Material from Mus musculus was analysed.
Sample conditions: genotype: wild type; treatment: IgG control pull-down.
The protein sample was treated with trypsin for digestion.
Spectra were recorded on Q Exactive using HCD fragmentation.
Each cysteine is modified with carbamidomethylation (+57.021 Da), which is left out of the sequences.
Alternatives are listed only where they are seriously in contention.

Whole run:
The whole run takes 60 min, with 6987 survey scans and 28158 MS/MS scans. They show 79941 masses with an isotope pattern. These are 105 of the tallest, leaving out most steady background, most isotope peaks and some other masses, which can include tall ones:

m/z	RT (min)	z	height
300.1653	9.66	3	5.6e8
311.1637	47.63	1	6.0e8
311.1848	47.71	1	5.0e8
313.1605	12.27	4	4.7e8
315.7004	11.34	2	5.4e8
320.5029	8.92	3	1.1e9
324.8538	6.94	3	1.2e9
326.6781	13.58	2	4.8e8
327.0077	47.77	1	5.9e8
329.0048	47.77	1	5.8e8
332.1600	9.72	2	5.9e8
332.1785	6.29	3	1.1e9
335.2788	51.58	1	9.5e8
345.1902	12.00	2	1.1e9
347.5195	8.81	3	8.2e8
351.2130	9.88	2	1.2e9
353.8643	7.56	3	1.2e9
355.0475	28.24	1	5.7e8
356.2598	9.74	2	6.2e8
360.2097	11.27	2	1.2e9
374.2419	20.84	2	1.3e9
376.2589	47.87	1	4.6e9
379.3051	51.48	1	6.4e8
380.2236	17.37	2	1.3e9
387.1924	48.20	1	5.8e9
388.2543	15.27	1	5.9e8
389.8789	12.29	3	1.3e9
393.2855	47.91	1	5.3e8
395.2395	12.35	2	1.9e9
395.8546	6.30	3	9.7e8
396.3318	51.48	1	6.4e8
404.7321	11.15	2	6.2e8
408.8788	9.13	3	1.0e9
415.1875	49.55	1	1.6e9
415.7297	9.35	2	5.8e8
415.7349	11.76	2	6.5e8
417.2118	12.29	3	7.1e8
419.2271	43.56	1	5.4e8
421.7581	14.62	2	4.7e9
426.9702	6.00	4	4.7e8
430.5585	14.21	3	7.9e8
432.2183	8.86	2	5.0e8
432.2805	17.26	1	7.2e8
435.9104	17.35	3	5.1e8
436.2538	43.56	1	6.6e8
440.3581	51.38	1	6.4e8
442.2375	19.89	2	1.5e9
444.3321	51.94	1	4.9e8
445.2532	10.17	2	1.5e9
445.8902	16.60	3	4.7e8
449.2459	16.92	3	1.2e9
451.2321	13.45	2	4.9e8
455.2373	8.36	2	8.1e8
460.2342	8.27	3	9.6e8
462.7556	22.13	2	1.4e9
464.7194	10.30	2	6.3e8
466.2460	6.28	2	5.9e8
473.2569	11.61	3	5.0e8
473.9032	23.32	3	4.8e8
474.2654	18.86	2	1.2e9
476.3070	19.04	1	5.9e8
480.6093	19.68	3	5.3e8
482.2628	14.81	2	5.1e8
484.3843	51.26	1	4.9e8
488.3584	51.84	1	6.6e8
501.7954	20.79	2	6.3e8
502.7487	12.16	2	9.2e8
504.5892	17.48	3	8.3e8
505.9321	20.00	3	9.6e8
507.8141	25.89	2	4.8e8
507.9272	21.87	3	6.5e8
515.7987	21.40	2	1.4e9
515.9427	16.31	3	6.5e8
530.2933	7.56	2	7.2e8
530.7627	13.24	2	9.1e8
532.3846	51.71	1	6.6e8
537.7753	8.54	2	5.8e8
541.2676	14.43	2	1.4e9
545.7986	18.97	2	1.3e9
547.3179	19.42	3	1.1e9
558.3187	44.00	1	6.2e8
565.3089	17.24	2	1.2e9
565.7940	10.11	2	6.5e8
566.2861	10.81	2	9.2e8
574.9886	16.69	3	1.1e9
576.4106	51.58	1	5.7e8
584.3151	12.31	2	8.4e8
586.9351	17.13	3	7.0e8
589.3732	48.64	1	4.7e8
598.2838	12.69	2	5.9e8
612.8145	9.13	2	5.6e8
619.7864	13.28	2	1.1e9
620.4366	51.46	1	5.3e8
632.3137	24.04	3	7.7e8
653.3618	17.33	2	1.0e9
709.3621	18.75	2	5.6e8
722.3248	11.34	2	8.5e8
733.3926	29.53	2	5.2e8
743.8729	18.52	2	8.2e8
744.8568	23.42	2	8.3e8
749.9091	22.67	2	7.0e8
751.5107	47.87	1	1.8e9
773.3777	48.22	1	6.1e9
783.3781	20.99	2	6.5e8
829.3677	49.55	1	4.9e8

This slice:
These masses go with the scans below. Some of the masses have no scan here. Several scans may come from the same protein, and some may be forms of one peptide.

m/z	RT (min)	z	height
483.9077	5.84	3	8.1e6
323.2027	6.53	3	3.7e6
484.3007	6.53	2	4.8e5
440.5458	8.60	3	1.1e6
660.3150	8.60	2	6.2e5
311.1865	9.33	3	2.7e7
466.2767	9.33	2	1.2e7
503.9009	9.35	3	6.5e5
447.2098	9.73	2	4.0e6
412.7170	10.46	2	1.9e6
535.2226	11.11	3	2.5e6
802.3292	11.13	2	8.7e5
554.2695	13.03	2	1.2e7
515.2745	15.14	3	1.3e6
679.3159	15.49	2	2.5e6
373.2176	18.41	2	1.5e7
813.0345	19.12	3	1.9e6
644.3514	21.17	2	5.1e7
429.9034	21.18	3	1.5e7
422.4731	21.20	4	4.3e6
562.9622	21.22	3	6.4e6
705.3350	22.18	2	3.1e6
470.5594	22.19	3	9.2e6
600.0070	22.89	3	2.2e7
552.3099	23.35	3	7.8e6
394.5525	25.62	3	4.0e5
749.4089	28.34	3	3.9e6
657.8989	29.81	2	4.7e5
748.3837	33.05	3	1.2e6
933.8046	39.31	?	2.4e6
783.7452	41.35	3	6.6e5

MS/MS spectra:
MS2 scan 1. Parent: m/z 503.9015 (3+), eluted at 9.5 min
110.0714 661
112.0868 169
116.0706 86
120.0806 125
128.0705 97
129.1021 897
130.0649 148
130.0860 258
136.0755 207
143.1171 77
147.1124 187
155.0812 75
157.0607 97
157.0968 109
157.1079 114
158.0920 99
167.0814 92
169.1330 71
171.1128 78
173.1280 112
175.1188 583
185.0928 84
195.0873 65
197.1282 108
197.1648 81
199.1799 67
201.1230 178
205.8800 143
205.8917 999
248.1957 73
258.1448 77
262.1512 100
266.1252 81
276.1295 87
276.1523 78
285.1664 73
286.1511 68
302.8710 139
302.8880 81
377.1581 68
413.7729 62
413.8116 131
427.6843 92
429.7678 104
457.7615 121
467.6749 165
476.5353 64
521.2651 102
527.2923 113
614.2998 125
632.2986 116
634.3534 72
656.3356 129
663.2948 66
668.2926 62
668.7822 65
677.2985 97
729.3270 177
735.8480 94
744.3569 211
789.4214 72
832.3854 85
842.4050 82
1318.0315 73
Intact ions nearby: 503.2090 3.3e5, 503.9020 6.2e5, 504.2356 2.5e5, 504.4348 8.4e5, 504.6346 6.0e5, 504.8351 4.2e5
Proposed peptide: RQLEEAEEEAQR and a sodium ion in place of a proton (+21.982 Da), position not fixed by the fragments (confidence 0.90)
Protein: Myosin-9 (Myh9, Q8VDD5)
Fragment ions:
175.1188: y1 +R
632.2986: y5
427.6843: y7²⁺ +AE(+21.98)
677.2985: y11²⁺
285.1664: b2 +RQ
527.2923: b4 +LE
656.3356: b5 +E
668.2926: b11²⁺
157.1079: y1-H2O
158.0920: y1-NH3
286.1511: y2-NH3
668.7822: y11-NH3²⁺
112.0868: Imm-R-NH3

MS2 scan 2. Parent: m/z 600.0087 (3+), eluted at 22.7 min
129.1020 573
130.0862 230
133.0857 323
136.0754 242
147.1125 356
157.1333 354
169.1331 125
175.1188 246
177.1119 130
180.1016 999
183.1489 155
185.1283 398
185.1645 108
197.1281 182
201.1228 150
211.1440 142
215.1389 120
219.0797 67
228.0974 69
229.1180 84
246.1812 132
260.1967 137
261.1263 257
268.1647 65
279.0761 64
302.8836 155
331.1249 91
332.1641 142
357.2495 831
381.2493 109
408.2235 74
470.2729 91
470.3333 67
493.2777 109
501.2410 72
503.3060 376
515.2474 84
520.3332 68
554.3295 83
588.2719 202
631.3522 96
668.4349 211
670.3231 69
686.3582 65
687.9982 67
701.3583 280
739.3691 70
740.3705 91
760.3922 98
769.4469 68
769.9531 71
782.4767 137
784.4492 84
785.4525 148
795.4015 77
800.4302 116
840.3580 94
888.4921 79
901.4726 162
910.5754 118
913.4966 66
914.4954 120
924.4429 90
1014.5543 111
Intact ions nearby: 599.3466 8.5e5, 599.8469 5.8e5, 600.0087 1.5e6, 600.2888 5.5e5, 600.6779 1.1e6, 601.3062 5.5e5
Proposed peptide: LM(+15.99)ALSNEIKNPTIPLK (confidence 0.99)
Protein: Myomesin 2 (Myom2, Q14BI5)
Fragment ions:
147.1125: y1 +K
260.1967: y2 +L
357.2495: y3 +P
470.3333: y4 +I
668.4349: y6 +PT
782.4767: y7 +N
910.5754: y8 +K
769.4469: y14²⁺
261.1263: b2 +LM(+15.99)
332.1641: b3 +A
129.1020: y1-H2O
130.0862: y1-NH3
197.1281: b2-CH4SO
268.1647: b3-CH4SO
381.2493: b4-CH4SO
331.1249: int(SNE)
769.9531: y14²⁺ iso1

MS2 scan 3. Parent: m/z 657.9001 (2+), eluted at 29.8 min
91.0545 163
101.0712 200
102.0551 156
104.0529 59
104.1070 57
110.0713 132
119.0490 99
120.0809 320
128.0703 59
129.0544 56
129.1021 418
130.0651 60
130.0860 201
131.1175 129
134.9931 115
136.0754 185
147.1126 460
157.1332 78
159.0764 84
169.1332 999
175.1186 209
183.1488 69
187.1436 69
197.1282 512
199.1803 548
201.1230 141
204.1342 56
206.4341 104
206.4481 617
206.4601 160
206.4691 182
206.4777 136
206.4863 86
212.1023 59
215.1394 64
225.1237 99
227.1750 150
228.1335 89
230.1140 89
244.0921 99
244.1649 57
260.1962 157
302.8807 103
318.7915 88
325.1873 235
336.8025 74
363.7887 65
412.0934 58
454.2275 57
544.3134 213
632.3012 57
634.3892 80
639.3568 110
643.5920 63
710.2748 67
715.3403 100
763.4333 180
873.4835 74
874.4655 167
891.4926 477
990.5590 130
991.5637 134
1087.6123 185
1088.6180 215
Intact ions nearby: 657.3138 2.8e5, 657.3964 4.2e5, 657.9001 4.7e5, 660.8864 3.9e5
Proposed peptide: unknown

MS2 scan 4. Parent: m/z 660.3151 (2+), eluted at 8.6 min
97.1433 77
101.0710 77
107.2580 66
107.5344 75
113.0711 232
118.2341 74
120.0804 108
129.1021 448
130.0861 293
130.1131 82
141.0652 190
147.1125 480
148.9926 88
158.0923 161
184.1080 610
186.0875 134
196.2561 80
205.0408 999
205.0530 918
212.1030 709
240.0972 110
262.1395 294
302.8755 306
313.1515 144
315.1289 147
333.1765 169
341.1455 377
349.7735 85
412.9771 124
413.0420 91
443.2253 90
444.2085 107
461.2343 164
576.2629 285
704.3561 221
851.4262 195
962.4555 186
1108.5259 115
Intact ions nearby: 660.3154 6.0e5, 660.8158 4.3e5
Proposed peptide: (+26.02)-NAEQFKDQADK (confidence 0.90)
Protein: Myosin-9 (Myh9, Q8VDD5)
Fragment ions:
147.1125: y1 +K
262.1395: y2 +D
333.1765: y3 +A
461.2343: y4 +Q
576.2629: y5 +D
704.3561: y6 +K
851.4262: y7 +F
1108.5259: y9 +EQ
141.0652: b1 +(+26.02)-N
212.1030: b2 +A
341.1455: b3 +E
129.1021: y1-H2O
130.0861: y1-NH3
443.2253: y4-H2O
444.2085: y4-NH3
962.4555: y8-NH3
113.0711: a1
184.1080: a2
313.1515: a3
315.1289: int(DQA)
101.0710: Imm-Q
120.0804: Imm-F

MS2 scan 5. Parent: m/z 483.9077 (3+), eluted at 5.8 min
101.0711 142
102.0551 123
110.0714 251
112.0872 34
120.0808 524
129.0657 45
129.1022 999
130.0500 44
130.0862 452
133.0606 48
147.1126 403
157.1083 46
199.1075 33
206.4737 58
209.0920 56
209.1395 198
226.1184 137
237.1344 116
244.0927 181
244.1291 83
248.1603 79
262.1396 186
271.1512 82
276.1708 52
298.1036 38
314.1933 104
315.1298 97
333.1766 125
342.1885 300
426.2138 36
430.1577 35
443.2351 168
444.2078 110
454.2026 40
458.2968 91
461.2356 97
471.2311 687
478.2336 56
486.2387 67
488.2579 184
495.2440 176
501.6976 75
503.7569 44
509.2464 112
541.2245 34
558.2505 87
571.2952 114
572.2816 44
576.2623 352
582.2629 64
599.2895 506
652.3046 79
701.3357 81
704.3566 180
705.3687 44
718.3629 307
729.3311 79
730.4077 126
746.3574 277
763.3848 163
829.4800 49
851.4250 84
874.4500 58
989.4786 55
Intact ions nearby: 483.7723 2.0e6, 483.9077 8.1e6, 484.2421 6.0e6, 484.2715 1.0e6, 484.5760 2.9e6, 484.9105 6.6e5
Compared with scan 4, this peptide measures about 130.09 Da heavier. Recurring here: scan 4's y1, y2, y3, y4, y5, y6 and y7. Moved by the same mass: that scan's b1 to 271.1512 (b2 here), b2 to 342.1885 (b3 here), b3 to 471.2311 (b4 here).
Proposed peptide: RNAEQFKDQADK (confidence 0.99)
Protein: Myosin-9 (Myh9, Q8VDD5)
Fragment ions:
147.1126: y1 +K
262.1396: y2 +D
333.1766: y3 +A
461.2356: y4 +Q
576.2623: y5 +D
704.3566: y6 +K
851.4250: y7 +F
426.2138: y7²⁺
271.1512: b2 +RN
342.1885: b3 +A
471.2311: b4 +E
599.2895: b5 +Q
746.3574: b6 +F
874.4500: b7 +K
989.4786: b8 +D
495.2440: b8²⁺
652.3046: b11²⁺ +QAD
129.1022: y1-H2O
130.0862: y1-NH3
244.1291: y2-H2O
444.2078: y4-NH3
558.2505: y5-H2O
454.2026: b4-NH3
582.2629: b5-NH3
729.3311: b6-NH3
486.2387: b8-H2O²⁺
314.1933: a3
443.2351: a4
571.2952: a5
718.3629: a6
478.2336: precursor-NH3³⁺
244.0927: int(DQ)
276.1708: int(FK)
315.1298: int(NAE)
430.1577: int(DQAD)
101.0711: Imm-Q
102.0551: Imm-E
112.0872: Imm-R-NH3
120.0808: Imm-F

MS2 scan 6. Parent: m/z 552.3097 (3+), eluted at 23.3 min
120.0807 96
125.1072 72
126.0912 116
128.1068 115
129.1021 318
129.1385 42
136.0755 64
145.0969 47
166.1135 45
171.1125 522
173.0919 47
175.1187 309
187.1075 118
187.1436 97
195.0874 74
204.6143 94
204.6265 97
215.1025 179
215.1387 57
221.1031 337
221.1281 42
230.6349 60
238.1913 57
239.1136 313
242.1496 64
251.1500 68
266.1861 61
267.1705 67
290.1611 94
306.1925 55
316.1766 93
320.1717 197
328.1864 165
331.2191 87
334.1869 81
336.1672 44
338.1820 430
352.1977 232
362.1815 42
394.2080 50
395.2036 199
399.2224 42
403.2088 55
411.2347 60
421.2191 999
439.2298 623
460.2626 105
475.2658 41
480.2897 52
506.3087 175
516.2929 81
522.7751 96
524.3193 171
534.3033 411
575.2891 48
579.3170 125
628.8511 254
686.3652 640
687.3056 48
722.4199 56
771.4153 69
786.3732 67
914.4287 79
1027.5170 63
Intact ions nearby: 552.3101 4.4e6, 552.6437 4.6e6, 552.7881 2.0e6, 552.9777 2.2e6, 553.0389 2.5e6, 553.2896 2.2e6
Proposed peptide: (+42.01)-LKDVLLQVEDERR (confidence 0.65); alternatively LK(+42.01)DVLLQVEDERR (confidence 0.20); alternatively something unlisted (confidence 0.15)
The doubt is over which residue is modified.
Protein: Myosin-9 (Myh9, Q8VDD5)
Fragment ions under the best match:
175.1187: y1 +R
331.2191: y2 +R
166.1135: y2²⁺
460.2626: y3 +E
230.6349: y3²⁺
575.2891: y4 +D
522.7751: y8²⁺
579.3170: y9²⁺ +L
628.8511: y10²⁺ +V
686.3652: y11²⁺ +D
399.2224: b3 +(+42.01)-LKD
306.1925: b5²⁺ +VL
687.3056: y5-NH3
786.3732: y6-NH3
914.4287: y7-NH3
1027.5170: y8-NH3
266.1861: b2-H2O
267.1705: b2-NH3
128.1068: a1
328.1864: int(DVL)

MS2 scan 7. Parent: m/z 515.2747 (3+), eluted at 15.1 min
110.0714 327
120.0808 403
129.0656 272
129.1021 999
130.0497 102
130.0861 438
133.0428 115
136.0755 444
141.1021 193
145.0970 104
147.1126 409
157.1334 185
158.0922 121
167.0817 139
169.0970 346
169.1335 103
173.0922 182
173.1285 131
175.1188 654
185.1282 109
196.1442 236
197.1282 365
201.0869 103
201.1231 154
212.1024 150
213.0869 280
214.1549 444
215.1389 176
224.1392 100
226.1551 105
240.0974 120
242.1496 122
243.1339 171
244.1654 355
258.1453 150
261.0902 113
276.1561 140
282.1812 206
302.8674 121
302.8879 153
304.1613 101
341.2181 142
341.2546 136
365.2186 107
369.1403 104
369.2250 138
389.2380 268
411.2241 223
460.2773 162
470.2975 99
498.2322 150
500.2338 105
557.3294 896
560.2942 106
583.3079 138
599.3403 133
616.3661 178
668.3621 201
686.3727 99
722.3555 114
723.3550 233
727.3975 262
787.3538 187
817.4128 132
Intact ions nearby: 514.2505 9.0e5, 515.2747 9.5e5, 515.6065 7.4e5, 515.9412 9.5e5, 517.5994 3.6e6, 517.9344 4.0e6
Proposed peptide: KVIEEQMEPALEK (confidence 0.99)
Protein: Leucine-rich PPR motif-containing protein, mitochondrial (Lrpprc, Q6PB66)
Fragment ions:
147.1126: y1 +K
276.1561: y2 +E
389.2380: y3 +L
460.2773: y4 +A
557.3294: y5 +P
686.3727: y6 +E
817.4128: y7 +M
341.2546: b3 +KVI
470.2975: b4 +E
599.3403: b5 +E
727.3975: b6 +Q
129.1021: y1-H2O
130.0861: y1-NH3
258.1453: y2-H2O
668.3621: y6-H2O
282.1812: int(PAL)
411.2241: int(EPAL)
500.2338: int(IEEQ)

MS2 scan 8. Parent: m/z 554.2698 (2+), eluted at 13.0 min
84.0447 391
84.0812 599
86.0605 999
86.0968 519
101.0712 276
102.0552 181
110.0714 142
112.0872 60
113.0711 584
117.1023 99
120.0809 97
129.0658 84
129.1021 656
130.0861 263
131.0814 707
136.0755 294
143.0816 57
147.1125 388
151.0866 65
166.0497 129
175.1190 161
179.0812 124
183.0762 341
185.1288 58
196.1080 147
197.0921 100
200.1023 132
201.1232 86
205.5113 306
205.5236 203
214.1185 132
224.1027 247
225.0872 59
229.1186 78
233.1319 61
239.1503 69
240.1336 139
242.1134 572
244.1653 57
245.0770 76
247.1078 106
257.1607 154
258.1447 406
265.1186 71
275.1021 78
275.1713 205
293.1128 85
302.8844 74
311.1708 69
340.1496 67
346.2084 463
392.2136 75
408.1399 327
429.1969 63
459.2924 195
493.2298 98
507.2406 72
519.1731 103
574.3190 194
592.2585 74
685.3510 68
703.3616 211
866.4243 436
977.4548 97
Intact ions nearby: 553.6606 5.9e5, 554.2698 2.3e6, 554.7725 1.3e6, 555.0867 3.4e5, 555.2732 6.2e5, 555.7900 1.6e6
Proposed peptide: (+42.01)-AQYEDIAQK (confidence 0.85); alternatively something unlisted (confidence 0.15)
Protein: Keratin, type II cytoskeletal 1 (KRT1, P04264, Homo sapiens) (or a close relative), a common contaminant
Fragment ions:
147.1125: y1 +K
275.1713: y2 +Q
346.2084: y3 +A
459.2924: y4 +I
574.3190: y5 +D
703.3616: y6 +E
866.4243: y7 +Y
242.1134: b2 +(+42.01)-AQ
129.1021: y1-H2O
130.0861: y1-NH3
257.1607: y2-H2O
258.1447: y2-NH3
685.3510: y6-H2O
977.4548: y8-NH3
224.1027: b2-H2O
225.0872: b2-NH3
86.0605: a1
214.1185: a2
185.1288: int(IA)
200.1023: int(AQ)
201.1232: int(DI-CO)
229.1186: int(DI)
245.0770: int(ED)
265.1186: int(YE-CO)
275.1021: int(YE-H2O)
293.1128: int(YE)
408.1399: int(YED)
429.1969: int(EDIA)
84.0447: Imm-E-H2O
84.0812: Imm-K-NH3
86.0968: Imm-L/I
101.0712: Imm-Q
102.0552: Imm-E
136.0755: Imm-Y

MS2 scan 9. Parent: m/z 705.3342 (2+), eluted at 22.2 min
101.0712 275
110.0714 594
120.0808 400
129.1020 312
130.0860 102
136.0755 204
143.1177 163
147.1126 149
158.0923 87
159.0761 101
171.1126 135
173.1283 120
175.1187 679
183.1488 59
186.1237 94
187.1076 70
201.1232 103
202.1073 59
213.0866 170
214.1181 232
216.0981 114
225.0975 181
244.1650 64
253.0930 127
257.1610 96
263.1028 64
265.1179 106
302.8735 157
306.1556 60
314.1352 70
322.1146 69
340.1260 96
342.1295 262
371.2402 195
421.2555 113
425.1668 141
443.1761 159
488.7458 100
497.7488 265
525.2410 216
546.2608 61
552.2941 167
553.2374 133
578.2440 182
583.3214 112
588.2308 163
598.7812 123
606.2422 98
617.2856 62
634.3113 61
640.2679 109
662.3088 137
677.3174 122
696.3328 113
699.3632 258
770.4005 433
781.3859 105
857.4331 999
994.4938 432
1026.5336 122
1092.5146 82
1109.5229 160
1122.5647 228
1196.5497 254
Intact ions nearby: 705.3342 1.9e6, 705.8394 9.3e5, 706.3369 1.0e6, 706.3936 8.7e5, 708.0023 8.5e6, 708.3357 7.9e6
Proposed peptide: GGVSDHSAFMFVR (confidence 0.99)
Protein: Myomesin 2 (Myom2, Q14BI5)
Fragment ions:
175.1187: y1 +R
421.2555: y3 +FV
552.2941: y4 +M
699.3632: y5 +F
770.4005: y6 +A
857.4331: y7 +S
994.4938: y8 +H
497.7488: y8²⁺
1109.5229: y9 +D
1196.5497: y10 +S
598.7812: y10²⁺
214.1181: b3 +GGV
553.2374: b6 +SDH
640.2679: b7 +S
158.0923: y1-NH3
257.1610: y2-NH3
488.7458: y8-H2O²⁺
546.2608: y9-H2O²⁺
186.1237: a3
525.2410: a6
696.3328: precursor-H2O²⁺
159.0761: int(SA)
187.1076: int(VS)
225.0975: int(HS)
253.0930: int(DH)
322.1146: int(SDH-H2O)
340.1260: int(SDH)
110.0714: Imm-H
120.0808: Imm-F

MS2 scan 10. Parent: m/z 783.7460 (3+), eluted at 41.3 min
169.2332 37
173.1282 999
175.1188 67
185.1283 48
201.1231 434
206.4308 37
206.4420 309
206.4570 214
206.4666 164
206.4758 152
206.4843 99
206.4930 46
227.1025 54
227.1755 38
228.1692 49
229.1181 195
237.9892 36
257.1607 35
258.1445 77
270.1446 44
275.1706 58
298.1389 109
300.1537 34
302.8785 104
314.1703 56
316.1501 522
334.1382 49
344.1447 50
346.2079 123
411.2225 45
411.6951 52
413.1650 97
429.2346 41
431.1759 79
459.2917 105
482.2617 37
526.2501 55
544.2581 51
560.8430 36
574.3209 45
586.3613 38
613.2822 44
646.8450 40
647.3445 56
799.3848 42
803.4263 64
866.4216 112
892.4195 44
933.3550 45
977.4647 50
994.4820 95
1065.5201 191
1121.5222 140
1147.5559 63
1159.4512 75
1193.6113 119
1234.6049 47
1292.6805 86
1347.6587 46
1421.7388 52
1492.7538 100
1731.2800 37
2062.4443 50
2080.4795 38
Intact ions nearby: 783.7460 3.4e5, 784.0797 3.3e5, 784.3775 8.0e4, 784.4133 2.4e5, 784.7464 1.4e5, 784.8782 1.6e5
Compared with scan 8, the neutral mass is about 1241.69 Da heavier. The peaks in common include that scan's y2, y3, y4, y5 and y7.
Proposed peptide: SLDLDSIIAEVKAQYEDIAQK (confidence 0.99)
Protein: Keratin, type II cytoskeletal 1 (KRT1, P04264, Homo sapiens) (or a close relative), a common contaminant
Fragment ions:
275.1706: y2 +QK
346.2079: y3 +A
459.2917: y4 +I
574.3209: y5 +D
866.4216: y7 +YE
994.4820: y8 +Q
1065.5201: y9 +A
1193.6113: y10 +K
1292.6805: y11 +V
646.8450: y11²⁺
1492.7538: y13 +AE
803.4263: y14²⁺ +I
201.1231: b2 +SL
316.1501: b3 +D
429.2346: b4 +L
544.2581: b5 +D
257.1607: y2-H2O
258.1445: y2-NH3
977.4647: y8-NH3
298.1389: b3-H2O
411.2225: b4-H2O
526.2501: b5-H2O
613.2822: b6-H2O
173.1282: a2
185.1283: int(IA)
227.1755: int(II)
228.1692: int(VK)
229.1181: int(LD)
300.1537: int(AEV)
314.1703: int(IAE)
344.1447: int(DLD)
431.1759: int(DLDS)
647.3445: y11²⁺ iso1

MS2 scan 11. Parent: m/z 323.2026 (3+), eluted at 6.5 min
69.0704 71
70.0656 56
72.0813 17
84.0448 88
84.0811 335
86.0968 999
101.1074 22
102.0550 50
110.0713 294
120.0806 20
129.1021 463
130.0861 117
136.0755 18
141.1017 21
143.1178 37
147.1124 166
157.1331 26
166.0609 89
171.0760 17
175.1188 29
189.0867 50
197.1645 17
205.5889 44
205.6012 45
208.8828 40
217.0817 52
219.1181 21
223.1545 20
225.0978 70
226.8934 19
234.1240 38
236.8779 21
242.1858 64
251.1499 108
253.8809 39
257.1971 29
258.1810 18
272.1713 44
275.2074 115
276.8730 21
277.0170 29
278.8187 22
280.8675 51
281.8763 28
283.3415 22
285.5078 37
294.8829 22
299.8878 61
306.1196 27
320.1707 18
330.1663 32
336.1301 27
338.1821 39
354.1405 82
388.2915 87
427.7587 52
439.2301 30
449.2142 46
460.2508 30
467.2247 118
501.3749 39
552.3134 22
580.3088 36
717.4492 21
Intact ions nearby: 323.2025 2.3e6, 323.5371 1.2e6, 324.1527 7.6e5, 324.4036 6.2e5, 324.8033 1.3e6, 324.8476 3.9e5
Proposed peptide: IHSEILKK (confidence 0.99)
Protein: Glycogen phosphorylase, muscle form (Pygm, Q9WUB3)
Fragment ions:
147.1124: y1 +K
275.2074: y2 +K
388.2915: y3 +L
501.3749: y4 +I
717.4492: y6 +SE
427.7587: y7²⁺ +H
285.5078: y7³⁺
251.1499: b2 +IH
338.1821: b3 +S
467.2247: b4 +E
580.3088: b5 +I
129.1021: y1-H2O
130.0861: y1-NH3
257.1971: y2-H2O
258.1810: y2-NH3
320.1707: b3-H2O
449.2142: b4-H2O
223.1545: a2
439.2301: a4
552.3134: a5
189.0867: int(SE-CO)
217.0817: int(SE)
225.0978: int(HS)
242.1858: int(LK)
330.1663: int(SEI)
336.1301: int(HSE-H2O)
354.1405: int(HSE)
84.0448: Imm-E-H2O
84.0811: Imm-K-NH3
86.0968: Imm-L/I
101.1074: Imm-K
102.0550: Imm-E
110.0713: Imm-H

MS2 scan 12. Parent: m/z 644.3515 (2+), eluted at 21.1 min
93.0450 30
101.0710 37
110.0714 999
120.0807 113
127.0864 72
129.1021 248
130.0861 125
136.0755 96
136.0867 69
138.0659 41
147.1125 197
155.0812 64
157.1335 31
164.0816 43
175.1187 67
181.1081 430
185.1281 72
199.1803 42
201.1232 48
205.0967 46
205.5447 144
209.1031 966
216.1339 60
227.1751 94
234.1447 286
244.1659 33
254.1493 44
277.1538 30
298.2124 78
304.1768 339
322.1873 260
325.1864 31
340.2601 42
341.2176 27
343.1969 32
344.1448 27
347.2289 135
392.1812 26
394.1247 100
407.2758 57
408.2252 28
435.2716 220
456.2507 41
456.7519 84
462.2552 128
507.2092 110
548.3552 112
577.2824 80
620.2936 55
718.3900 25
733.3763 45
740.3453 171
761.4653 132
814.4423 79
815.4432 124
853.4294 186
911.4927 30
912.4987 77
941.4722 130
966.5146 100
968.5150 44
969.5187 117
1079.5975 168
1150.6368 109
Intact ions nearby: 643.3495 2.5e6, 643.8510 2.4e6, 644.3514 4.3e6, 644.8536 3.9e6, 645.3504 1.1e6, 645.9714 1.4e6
Proposed peptide: HALIIYDDLSK (confidence 0.99)
Protein: ATP synthase F(1) complex subunit alpha, mitochondrial (Atp5f1a, Q03265)
Fragment ions:
147.1125: y1 +K
234.1447: y2 +S
347.2289: y3 +L
462.2552: y4 +D
577.2824: y5 +D
740.3453: y6 +Y
853.4294: y7 +I
966.5146: y8 +I
1079.5975: y9 +L
1150.6368: y10 +A
209.1031: b2 +HA
322.1873: b3 +L
435.2716: b4 +I
548.3552: b5 +I
941.4722: b8 +YDD
129.1021: y1-H2O
130.0861: y1-NH3
216.1339: y2-H2O
304.1768: b3-H2O
181.1081: a2
407.2758: a4
157.1335: int(AL-CO)
185.1281: int(AL)
199.1803: int(LI-CO)
201.1232: int(LS)
227.1751: int(LI)
277.1538: int(IY)
298.2124: int(ALI)
340.2601: int(LII)
344.1448: int(DDL)
392.1812: int(IYD)
394.1247: int(YDD)
507.2092: int(IYDD)
110.0714: Imm-H
136.0755: Imm-Y

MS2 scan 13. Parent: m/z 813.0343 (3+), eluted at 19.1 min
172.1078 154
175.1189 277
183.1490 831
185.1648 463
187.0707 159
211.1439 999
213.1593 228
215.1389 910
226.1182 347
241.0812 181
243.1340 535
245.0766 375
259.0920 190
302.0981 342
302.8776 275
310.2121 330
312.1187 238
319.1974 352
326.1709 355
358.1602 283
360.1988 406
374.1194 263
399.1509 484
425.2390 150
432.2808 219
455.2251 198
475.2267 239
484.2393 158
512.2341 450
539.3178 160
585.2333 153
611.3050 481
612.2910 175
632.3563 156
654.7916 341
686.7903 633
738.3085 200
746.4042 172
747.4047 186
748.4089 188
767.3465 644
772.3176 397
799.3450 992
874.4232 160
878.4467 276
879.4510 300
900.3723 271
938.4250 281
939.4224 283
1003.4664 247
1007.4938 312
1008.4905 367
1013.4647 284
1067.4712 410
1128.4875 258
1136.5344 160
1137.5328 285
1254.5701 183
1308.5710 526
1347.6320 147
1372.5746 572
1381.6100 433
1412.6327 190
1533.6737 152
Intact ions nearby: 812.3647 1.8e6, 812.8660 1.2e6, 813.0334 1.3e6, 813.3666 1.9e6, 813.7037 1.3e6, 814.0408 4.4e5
Proposed peptide: DADPLVTGAPGAPM(+15.99)DLQCHDANR (confidence 0.99)
Protein: Myomesin 2 (Myom2, Q14BI5)
Fragment ions:
175.1189: y1 +R
360.1988: y3 +AN
475.2267: y4 +D
612.2910: y5 +H
772.3176: y6 +C
900.3723: y7 +Q
1013.4647: y8 +L
1128.4875: y9 +D
1372.5746: y11 +PM(+15.99)
686.7903: y11²⁺
799.3450: y14²⁺ +PGA
187.0707: b2 +DA
302.0981: b3 +D
399.1509: b4 +P
512.2341: b5 +L
611.3050: b6 +V
1308.5710: y11-CH4SO
654.7916: y11-CH4SO²⁺
767.3465: y14-CH4SO²⁺
484.2393: a5
226.1182: int(GAP)
310.2121: int(PLV)
326.1709: int(DPL)
425.2390: int(DPLV)
539.3178: int(PLVTGA)
585.2333: int(PGAPM(+15.99)D)

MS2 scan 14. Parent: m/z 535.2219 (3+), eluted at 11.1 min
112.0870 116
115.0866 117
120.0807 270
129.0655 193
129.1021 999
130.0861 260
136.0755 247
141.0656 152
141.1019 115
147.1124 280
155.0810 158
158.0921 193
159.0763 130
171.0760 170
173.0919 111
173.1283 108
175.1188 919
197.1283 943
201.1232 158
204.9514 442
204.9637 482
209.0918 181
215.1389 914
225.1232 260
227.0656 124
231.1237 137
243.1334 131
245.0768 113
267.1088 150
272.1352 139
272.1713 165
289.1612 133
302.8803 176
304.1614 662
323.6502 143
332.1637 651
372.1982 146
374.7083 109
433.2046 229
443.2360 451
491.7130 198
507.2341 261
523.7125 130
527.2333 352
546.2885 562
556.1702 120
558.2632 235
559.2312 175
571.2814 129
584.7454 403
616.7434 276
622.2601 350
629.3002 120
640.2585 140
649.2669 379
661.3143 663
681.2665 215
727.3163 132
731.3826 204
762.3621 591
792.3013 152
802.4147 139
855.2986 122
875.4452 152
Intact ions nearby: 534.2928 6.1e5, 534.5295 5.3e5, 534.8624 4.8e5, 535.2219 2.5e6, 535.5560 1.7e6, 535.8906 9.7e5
Proposed peptide: ELEDATETADAM(+15.99)NR with a sodium ion in place of a proton (+21.982 Da); the site is not settled (confidence 0.90)
Protein: Myosin-9 (Myh9, Q8VDD5)
Fragment ions:
175.1188: y1 +R
289.1612: y2 +N
507.2341: y4 +AM(+15.99)
622.2601: y5 +D
523.7125: y9²⁺
559.2312: y10²⁺ +A
616.7434: y11²⁺ +D
681.2665: y12²⁺ +E
243.1334: b2 +EL
158.0921: y1-NH3
272.1352: y2-NH3
372.1982: y3-CH4SO
443.2360: y4-CH4SO
558.2632: y5-CH4SO
629.3002: y6-CH4SO
491.7130: y9-CH4SO²⁺
527.2333: y10-CH4SO²⁺
584.7454: y11-CH4SO²⁺
649.2669: y12-CH4SO²⁺
225.1232: b2-H2O
792.3013: b7-H2O
215.1389: a2
112.0870: Imm-R-NH3

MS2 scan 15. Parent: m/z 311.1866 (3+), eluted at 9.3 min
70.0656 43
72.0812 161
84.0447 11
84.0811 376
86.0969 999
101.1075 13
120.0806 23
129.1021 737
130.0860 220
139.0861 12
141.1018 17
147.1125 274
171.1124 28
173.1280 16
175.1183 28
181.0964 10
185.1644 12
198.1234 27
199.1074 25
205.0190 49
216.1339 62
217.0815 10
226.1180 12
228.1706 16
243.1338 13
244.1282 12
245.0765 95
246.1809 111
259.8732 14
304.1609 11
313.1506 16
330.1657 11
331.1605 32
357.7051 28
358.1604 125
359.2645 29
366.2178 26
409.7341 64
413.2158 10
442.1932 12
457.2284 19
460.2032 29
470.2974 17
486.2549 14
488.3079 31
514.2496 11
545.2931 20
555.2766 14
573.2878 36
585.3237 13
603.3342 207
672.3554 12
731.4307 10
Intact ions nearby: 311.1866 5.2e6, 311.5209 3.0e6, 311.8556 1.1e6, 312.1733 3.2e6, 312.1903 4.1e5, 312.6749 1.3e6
Proposed peptide: LSKDELVK (confidence 0.99)
Protein: Collagen alpha-1(VI) chain (Col6a1, Q04857)
Fragment ions:
147.1125: y1 +K
246.1809: y2 +V
359.2645: y3 +L
488.3079: y4 +E
603.3342: y5 +D
731.4307: y6 +K
366.2178: y6²⁺
409.7341: y7²⁺ +S
573.2878: b5
129.1021: y1-H2O
130.0860: y1-NH3
228.1706: y2-H2O
470.2974: y4-H2O
585.3237: y5-H2O
357.7051: y6-NH3²⁺
555.2766: b5-H2O
173.1280: a2
545.2931: a5
198.1234: int(SK-H2O)
216.1339: int(SK)
217.0815: int(DE-CO)
243.1338: int(EL)
244.1282: int(KD)
245.0765: int(DE)
313.1506: int(SKD-H2O)
331.1605: int(SKD)
358.1604: int(DEL)
457.2284: int(DELV)
460.2032: int(SKDE)
486.2549: int(KDEL)
72.0812: Imm-V
84.0447: Imm-E-H2O
84.0811: Imm-K-NH3
86.0969: Imm-L/I
101.1075: Imm-K

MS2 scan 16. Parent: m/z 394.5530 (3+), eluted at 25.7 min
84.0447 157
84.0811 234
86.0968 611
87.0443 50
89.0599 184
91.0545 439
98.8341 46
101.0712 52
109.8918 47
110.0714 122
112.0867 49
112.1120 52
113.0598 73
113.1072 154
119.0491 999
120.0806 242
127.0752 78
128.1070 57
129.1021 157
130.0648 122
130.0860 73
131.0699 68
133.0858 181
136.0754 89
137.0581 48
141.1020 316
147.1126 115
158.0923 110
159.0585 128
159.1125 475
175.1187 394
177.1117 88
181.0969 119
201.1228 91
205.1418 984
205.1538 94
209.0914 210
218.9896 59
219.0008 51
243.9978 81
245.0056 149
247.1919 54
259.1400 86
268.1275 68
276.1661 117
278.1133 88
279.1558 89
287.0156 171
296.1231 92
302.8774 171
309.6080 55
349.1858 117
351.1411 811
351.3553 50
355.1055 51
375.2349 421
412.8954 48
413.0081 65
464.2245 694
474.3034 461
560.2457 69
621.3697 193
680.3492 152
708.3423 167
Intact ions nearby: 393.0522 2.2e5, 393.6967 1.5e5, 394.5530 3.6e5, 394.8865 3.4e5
Proposed peptide: RGDLPFVVTR with a sodium ion in place of a proton (+21.982 Da) (unlocalised) (confidence 0.90)
Protein: Myosin-9 (Myh9, Q8VDD5)
Fragment ions:
175.1187: y1 +R
276.1661: y2 +T
375.2349: y3 +V
474.3034: y4 +V
621.3697: y5 +F
351.1411: b3 +RGD(+21.98)
464.2245: b4 +L
708.3423: b6 +PF
158.0923: y1-NH3
259.1400: y2-NH3
680.3492: a6
86.0968: Imm-L/I
112.0867: Imm-R-NH3
120.0806: Imm-F

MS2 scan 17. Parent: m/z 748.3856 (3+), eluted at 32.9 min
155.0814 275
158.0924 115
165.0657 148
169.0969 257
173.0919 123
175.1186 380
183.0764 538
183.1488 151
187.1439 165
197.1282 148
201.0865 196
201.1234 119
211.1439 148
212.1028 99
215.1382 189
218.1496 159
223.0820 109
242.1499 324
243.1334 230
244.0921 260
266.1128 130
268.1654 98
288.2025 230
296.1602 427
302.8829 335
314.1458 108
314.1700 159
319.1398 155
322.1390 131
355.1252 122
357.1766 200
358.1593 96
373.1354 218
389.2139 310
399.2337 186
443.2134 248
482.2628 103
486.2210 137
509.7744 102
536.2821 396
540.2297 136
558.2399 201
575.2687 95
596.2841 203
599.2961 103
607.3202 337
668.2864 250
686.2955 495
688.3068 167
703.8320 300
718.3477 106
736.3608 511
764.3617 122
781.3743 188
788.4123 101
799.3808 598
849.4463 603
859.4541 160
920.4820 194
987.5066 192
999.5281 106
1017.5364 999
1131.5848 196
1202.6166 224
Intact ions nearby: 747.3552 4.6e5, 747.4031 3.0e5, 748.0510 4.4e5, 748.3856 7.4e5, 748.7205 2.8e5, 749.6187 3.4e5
Proposed peptide: (+42.01)-GTLEDQIISANPLLEAFGNAK (confidence 0.90)
Protein: Myosin-4 (Myh4, Q5SX39) (or a close relative)
Fragment ions:
218.1496: y2 +AK
389.2139: y4 +GN
536.2821: y5 +F
607.3202: y6 +A
736.3608: y7 +E
849.4463: y8 +L
201.0865: b2 +(+42.01)-GT
314.1700: b3 +L
443.2134: b4 +E
558.2399: b5 +D
686.2955: b6 +Q
799.3808: b7 +I
201.1234: y2-NH3
718.3477: y7-H2O
183.0764: b2-H2O
296.1602: b3-H2O
540.2297: b5-H2O
668.2864: b6-H2O
781.3743: b7-H2O
173.0919: a2
183.1488: int(PL-CO)
187.1439: int(TL-CO)
197.1282: int(TL-H2O)
211.1439: int(PL)
212.1028: int(NP)
215.1382: int(TL)
242.1499: int(QI)
243.1334: int(LE)
244.0921: int(DQ)
319.1398: int(FGN)
355.1252: int(EDQ-H2O)
357.1766: int(DQI)
358.1593: int(LED)
373.1354: int(EDQ)
486.2210: int(LEDQ)

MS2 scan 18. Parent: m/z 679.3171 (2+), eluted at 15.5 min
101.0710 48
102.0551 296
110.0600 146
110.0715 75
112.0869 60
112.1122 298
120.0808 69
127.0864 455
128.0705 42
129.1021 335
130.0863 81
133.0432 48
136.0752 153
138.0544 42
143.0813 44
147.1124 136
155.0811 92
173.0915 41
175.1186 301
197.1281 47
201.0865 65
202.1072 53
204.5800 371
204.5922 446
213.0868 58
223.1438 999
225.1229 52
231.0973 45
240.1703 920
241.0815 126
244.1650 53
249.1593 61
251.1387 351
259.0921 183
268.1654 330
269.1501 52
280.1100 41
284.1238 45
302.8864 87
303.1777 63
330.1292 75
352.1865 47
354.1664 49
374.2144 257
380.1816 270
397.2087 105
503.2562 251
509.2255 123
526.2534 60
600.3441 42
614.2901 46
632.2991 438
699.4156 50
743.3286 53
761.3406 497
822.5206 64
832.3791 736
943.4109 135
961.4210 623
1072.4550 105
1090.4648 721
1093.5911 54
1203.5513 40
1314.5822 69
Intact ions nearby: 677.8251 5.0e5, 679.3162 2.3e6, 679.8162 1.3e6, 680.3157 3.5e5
Proposed peptide: (+26.02)-QLEEAEEEAQR (confidence 0.80); alternatively something unlisted (confidence 0.20)
Protein: Myosin-9 (Myh9, Q8VDD5), if the peptide is right
Fragment ions:
175.1186: y1 +R
303.1777: y2 +Q
374.2144: y3 +A
503.2562: y4 +E
632.2991: y5 +E
761.3406: y6 +E
832.3791: y7 +A
961.4210: y8 +E
1090.4648: y9 +E
1203.5513: y10 +L
155.0811: b1 +(+26.02)-Q
268.1654: b2 +L
397.2087: b3 +E
526.2534: b4 +E
614.2901: y5-H2O
743.3286: y6-H2O
943.4109: y8-H2O
1072.4550: y9-H2O
251.1387: b2-NH3
380.1816: b3-NH3
509.2255: b4-NH3
127.0864: a1
240.1703: a2
173.0915: int(EA-CO)
201.0865: int(EA)
231.0973: int(EE-CO)
241.0815: int(EE-H2O)
259.0921: int(EE)
330.1292: int(EEA)
101.0710: Imm-Q
102.0551: Imm-E
112.0869: Imm-R-NH3

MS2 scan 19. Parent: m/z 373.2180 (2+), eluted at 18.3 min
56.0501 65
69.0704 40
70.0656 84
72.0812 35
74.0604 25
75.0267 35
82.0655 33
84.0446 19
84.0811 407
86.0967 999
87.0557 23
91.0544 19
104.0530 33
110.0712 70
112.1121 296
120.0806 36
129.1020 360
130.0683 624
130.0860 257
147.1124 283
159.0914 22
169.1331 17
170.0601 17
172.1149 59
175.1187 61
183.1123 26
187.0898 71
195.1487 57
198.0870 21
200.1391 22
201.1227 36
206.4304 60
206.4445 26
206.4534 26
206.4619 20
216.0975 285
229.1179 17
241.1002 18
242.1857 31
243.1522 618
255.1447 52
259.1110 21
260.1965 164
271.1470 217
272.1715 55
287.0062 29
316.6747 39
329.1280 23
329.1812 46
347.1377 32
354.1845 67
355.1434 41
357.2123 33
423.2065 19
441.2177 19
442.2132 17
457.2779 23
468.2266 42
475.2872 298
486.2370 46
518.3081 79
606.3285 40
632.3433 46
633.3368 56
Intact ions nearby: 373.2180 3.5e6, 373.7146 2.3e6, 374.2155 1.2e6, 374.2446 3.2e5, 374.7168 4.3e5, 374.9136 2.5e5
Proposed peptide: (+26.02)-IMASGIK (confidence 0.80); alternatively something unlisted (confidence 0.20)
Protein: PR domain zinc finger protein 2 (Prdm2, A2A7B5), if the peptide is right
Fragment ions:
147.1124: y1 +K
260.1965: y2 +I
475.2872: y5 +ASG
606.3285: y6 +M
271.1470: b2 +(+26.02)-IM
486.2370: b5 +ASG
129.1020: y1-H2O
130.0860: y1-NH3
242.1857: y2-H2O
457.2779: y5-H2O
468.2266: b5-H2O
112.1121: a1
243.1522: a2
198.0870: int(ASG-H2O)
216.0975: int(ASG)
329.1812: int(ASGI)
347.1377: int(MASG)
84.0811: Imm-K-NH3
86.0967: Imm-L/I
104.0530: Imm-M

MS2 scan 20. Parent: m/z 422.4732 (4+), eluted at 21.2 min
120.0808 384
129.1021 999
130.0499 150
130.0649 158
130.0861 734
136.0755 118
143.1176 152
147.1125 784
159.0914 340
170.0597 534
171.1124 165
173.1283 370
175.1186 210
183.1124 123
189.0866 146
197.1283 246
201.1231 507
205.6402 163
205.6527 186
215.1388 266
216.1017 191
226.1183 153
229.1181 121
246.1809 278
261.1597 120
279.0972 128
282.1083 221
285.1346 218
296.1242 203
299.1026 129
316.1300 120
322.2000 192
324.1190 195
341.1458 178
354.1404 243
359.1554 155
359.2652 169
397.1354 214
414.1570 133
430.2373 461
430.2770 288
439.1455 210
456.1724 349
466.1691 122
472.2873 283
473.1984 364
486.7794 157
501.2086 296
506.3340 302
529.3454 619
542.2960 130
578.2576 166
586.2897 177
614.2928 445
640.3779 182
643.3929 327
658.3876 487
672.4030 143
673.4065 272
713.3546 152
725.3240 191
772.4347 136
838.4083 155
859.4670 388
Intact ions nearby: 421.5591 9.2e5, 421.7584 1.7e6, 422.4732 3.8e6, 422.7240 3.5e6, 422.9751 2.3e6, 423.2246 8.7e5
Proposed peptide: NDKDIELSEHFLVK (confidence 0.99)
Protein: Myomesin 2 (Myom2, Q14BI5)
Fragment ions:
147.1125: y1 +K
246.1809: y2 +V
359.2652: y3 +L
506.3340: y4 +F
643.3929: y5 +H
322.2000: y5²⁺
215.1388: y5³⁺
772.4347: y6 +E
859.4670: y7 +S
430.2373: y7²⁺
486.7794: y8²⁺ +L
473.1984: b4
129.1021: y1-H2O
130.0861: y1-NH3
542.2960: y9-H2O²⁺
341.1458: b3-NH3
456.1724: b4-NH3
285.1346: b5-NH3²⁺
354.1404: int(SEH)
359.1554: int(DKD)
501.2086: int(SEHF)
120.0808: Imm-F

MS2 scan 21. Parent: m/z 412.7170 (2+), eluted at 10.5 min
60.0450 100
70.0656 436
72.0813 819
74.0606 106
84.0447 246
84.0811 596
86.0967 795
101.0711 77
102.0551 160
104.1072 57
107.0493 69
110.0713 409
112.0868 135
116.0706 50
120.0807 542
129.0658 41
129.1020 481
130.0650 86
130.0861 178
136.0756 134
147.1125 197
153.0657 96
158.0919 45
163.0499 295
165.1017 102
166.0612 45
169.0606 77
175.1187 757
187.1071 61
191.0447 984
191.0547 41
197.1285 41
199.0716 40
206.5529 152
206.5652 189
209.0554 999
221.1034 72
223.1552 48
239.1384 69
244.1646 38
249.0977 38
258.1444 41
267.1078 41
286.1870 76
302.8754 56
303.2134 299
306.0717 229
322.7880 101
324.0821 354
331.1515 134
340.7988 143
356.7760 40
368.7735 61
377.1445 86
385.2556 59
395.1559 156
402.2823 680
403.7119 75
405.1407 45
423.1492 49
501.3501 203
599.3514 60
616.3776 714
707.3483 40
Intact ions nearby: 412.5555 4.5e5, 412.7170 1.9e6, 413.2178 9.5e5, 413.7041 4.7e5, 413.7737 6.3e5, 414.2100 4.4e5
Proposed peptide: EGDVVKR + a sodium ion in place of a proton (+21.982 Da) (site open) (confidence 0.90)
Protein: ATP synthase F(1) complex subunit alpha, mitochondrial (Atp5f1a, Q03265)
Fragment ions:
175.1187: y1 +R
303.2134: y2 +K
402.2823: y3 +V
501.3501: y4 +V
616.3776: y5 +D
209.0554: b2 +E(+21.98)G
324.0821: b3 +D
423.1492: b4 +V
158.0919: y1-NH3
286.1870: y2-NH3
385.2556: y3-NH3
599.3514: y5-NH3
191.0447: b2-H2O
306.0717: b3-H2O
405.1407: b4-H2O
395.1559: a4
403.7119: precursor-H2O²⁺
72.0813: Imm-V
84.0811: Imm-K-NH3
112.0868: Imm-R-NH3

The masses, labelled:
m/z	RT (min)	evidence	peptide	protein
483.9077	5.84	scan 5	RNAEQFKDQADK	Myh9
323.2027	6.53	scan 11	IHSEILKK	Pygm
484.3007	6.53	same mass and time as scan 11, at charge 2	IHSEILKK	Pygm
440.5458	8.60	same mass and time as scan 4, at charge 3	(+26.02)-NAEQFKDQADK	Myh9
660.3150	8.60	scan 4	(+26.02)-NAEQFKDQADK	Myh9
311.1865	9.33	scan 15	LSKDELVK	Col6a1
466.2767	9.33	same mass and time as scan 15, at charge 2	LSKDELVK	Col6a1
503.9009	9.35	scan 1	RQLEEAEEEAQR + a sodium ion in place of a proton (+21.982 Da) (site open)	Myh9
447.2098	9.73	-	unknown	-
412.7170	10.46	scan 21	EGDVVKR with a sodium ion in place of a proton (+21.982 Da) (unlocalised)	Atp5f1a
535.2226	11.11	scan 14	ELEDATETADAM(+15.99)NR + a sodium ion in place of a proton (+21.982 Da) (site open)	Myh9
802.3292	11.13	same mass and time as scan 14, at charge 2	ELEDATETADAM(+15.99)NR, carrying a sodium ion in place of a proton (+21.982 Da) at an undetermined site	Myh9
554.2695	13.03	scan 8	(+42.01)-AQYEDIAQK	KRT1 of Homo sapiens (or a close relative), a contaminant
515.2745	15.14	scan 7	KVIEEQMEPALEK	Lrpprc
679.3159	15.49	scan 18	(+26.02)-QLEEAEEEAQR (uncertain)	Myh9, if the peptide is right
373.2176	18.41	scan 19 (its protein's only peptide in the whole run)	(+26.02)-IMASGIK (uncertain)	Prdm2, if the peptide is right (rests on one peptide)
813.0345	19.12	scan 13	DADPLVTGAPGAPM(+15.99)DLQCHDANR	Myom2
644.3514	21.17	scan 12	HALIIYDDLSK	Atp5f1a
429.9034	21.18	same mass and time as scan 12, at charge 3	HALIIYDDLSK	Atp5f1a
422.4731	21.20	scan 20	NDKDIELSEHFLVK	Myom2
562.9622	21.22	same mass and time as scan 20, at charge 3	NDKDIELSEHFLVK	Myom2
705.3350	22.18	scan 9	GGVSDHSAFMFVR	Myom2
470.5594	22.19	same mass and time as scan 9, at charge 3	GGVSDHSAFMFVR	Myom2
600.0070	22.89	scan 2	LM(+15.99)ALSNEIKNPTIPLK	Myom2
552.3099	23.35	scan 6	(+42.01)-LKDVLLQVEDERR (site uncertain)	Myh9
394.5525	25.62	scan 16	RGDLPFVVTR plus a sodium ion in place of a proton (+21.982 Da), site not determined	Myh9
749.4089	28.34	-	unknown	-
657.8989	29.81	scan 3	unknown	-
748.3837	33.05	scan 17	(+42.01)-GTLEDQIISANPLLEAFGNAK	Myh4 (or a close relative)
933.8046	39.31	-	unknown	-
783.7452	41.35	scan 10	SLDLDSIIAEVKAQYEDIAQK	KRT1 of Homo sapiens (or a close relative), a contaminant

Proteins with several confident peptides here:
- Scans 1, 4, 5, 6, 14 and 16: 6 peptides of Myosin-9 (Myh9, Q8VDD5). These scans cover residues 1844-1867, 1877-1888, 1899-1912 and 1923-1932 of its 1960 residues. Scan 18 may belong here too.
- Scans 2, 9, 13 and 20: 4 peptides of Myomesin 2 (Myom2, Q14BI5). These scans cover residues 361-396, 1004-1019 and 1381-1394 of its 1463 residues.
- Scans 8 and 10: 2 peptides of Keratin, type II cytoskeletal 1 (KRT1, P04264, Homo sapiens), a common contaminant. These scans cover residues 344-364 of its 644 residues.
- Scans 12 and 21: 2 peptides of ATP synthase F(1) complex subunit alpha, mitochondrial (Atp5f1a, Q03265). These scans cover residues 127-133 and 306-316 of its 553 residues.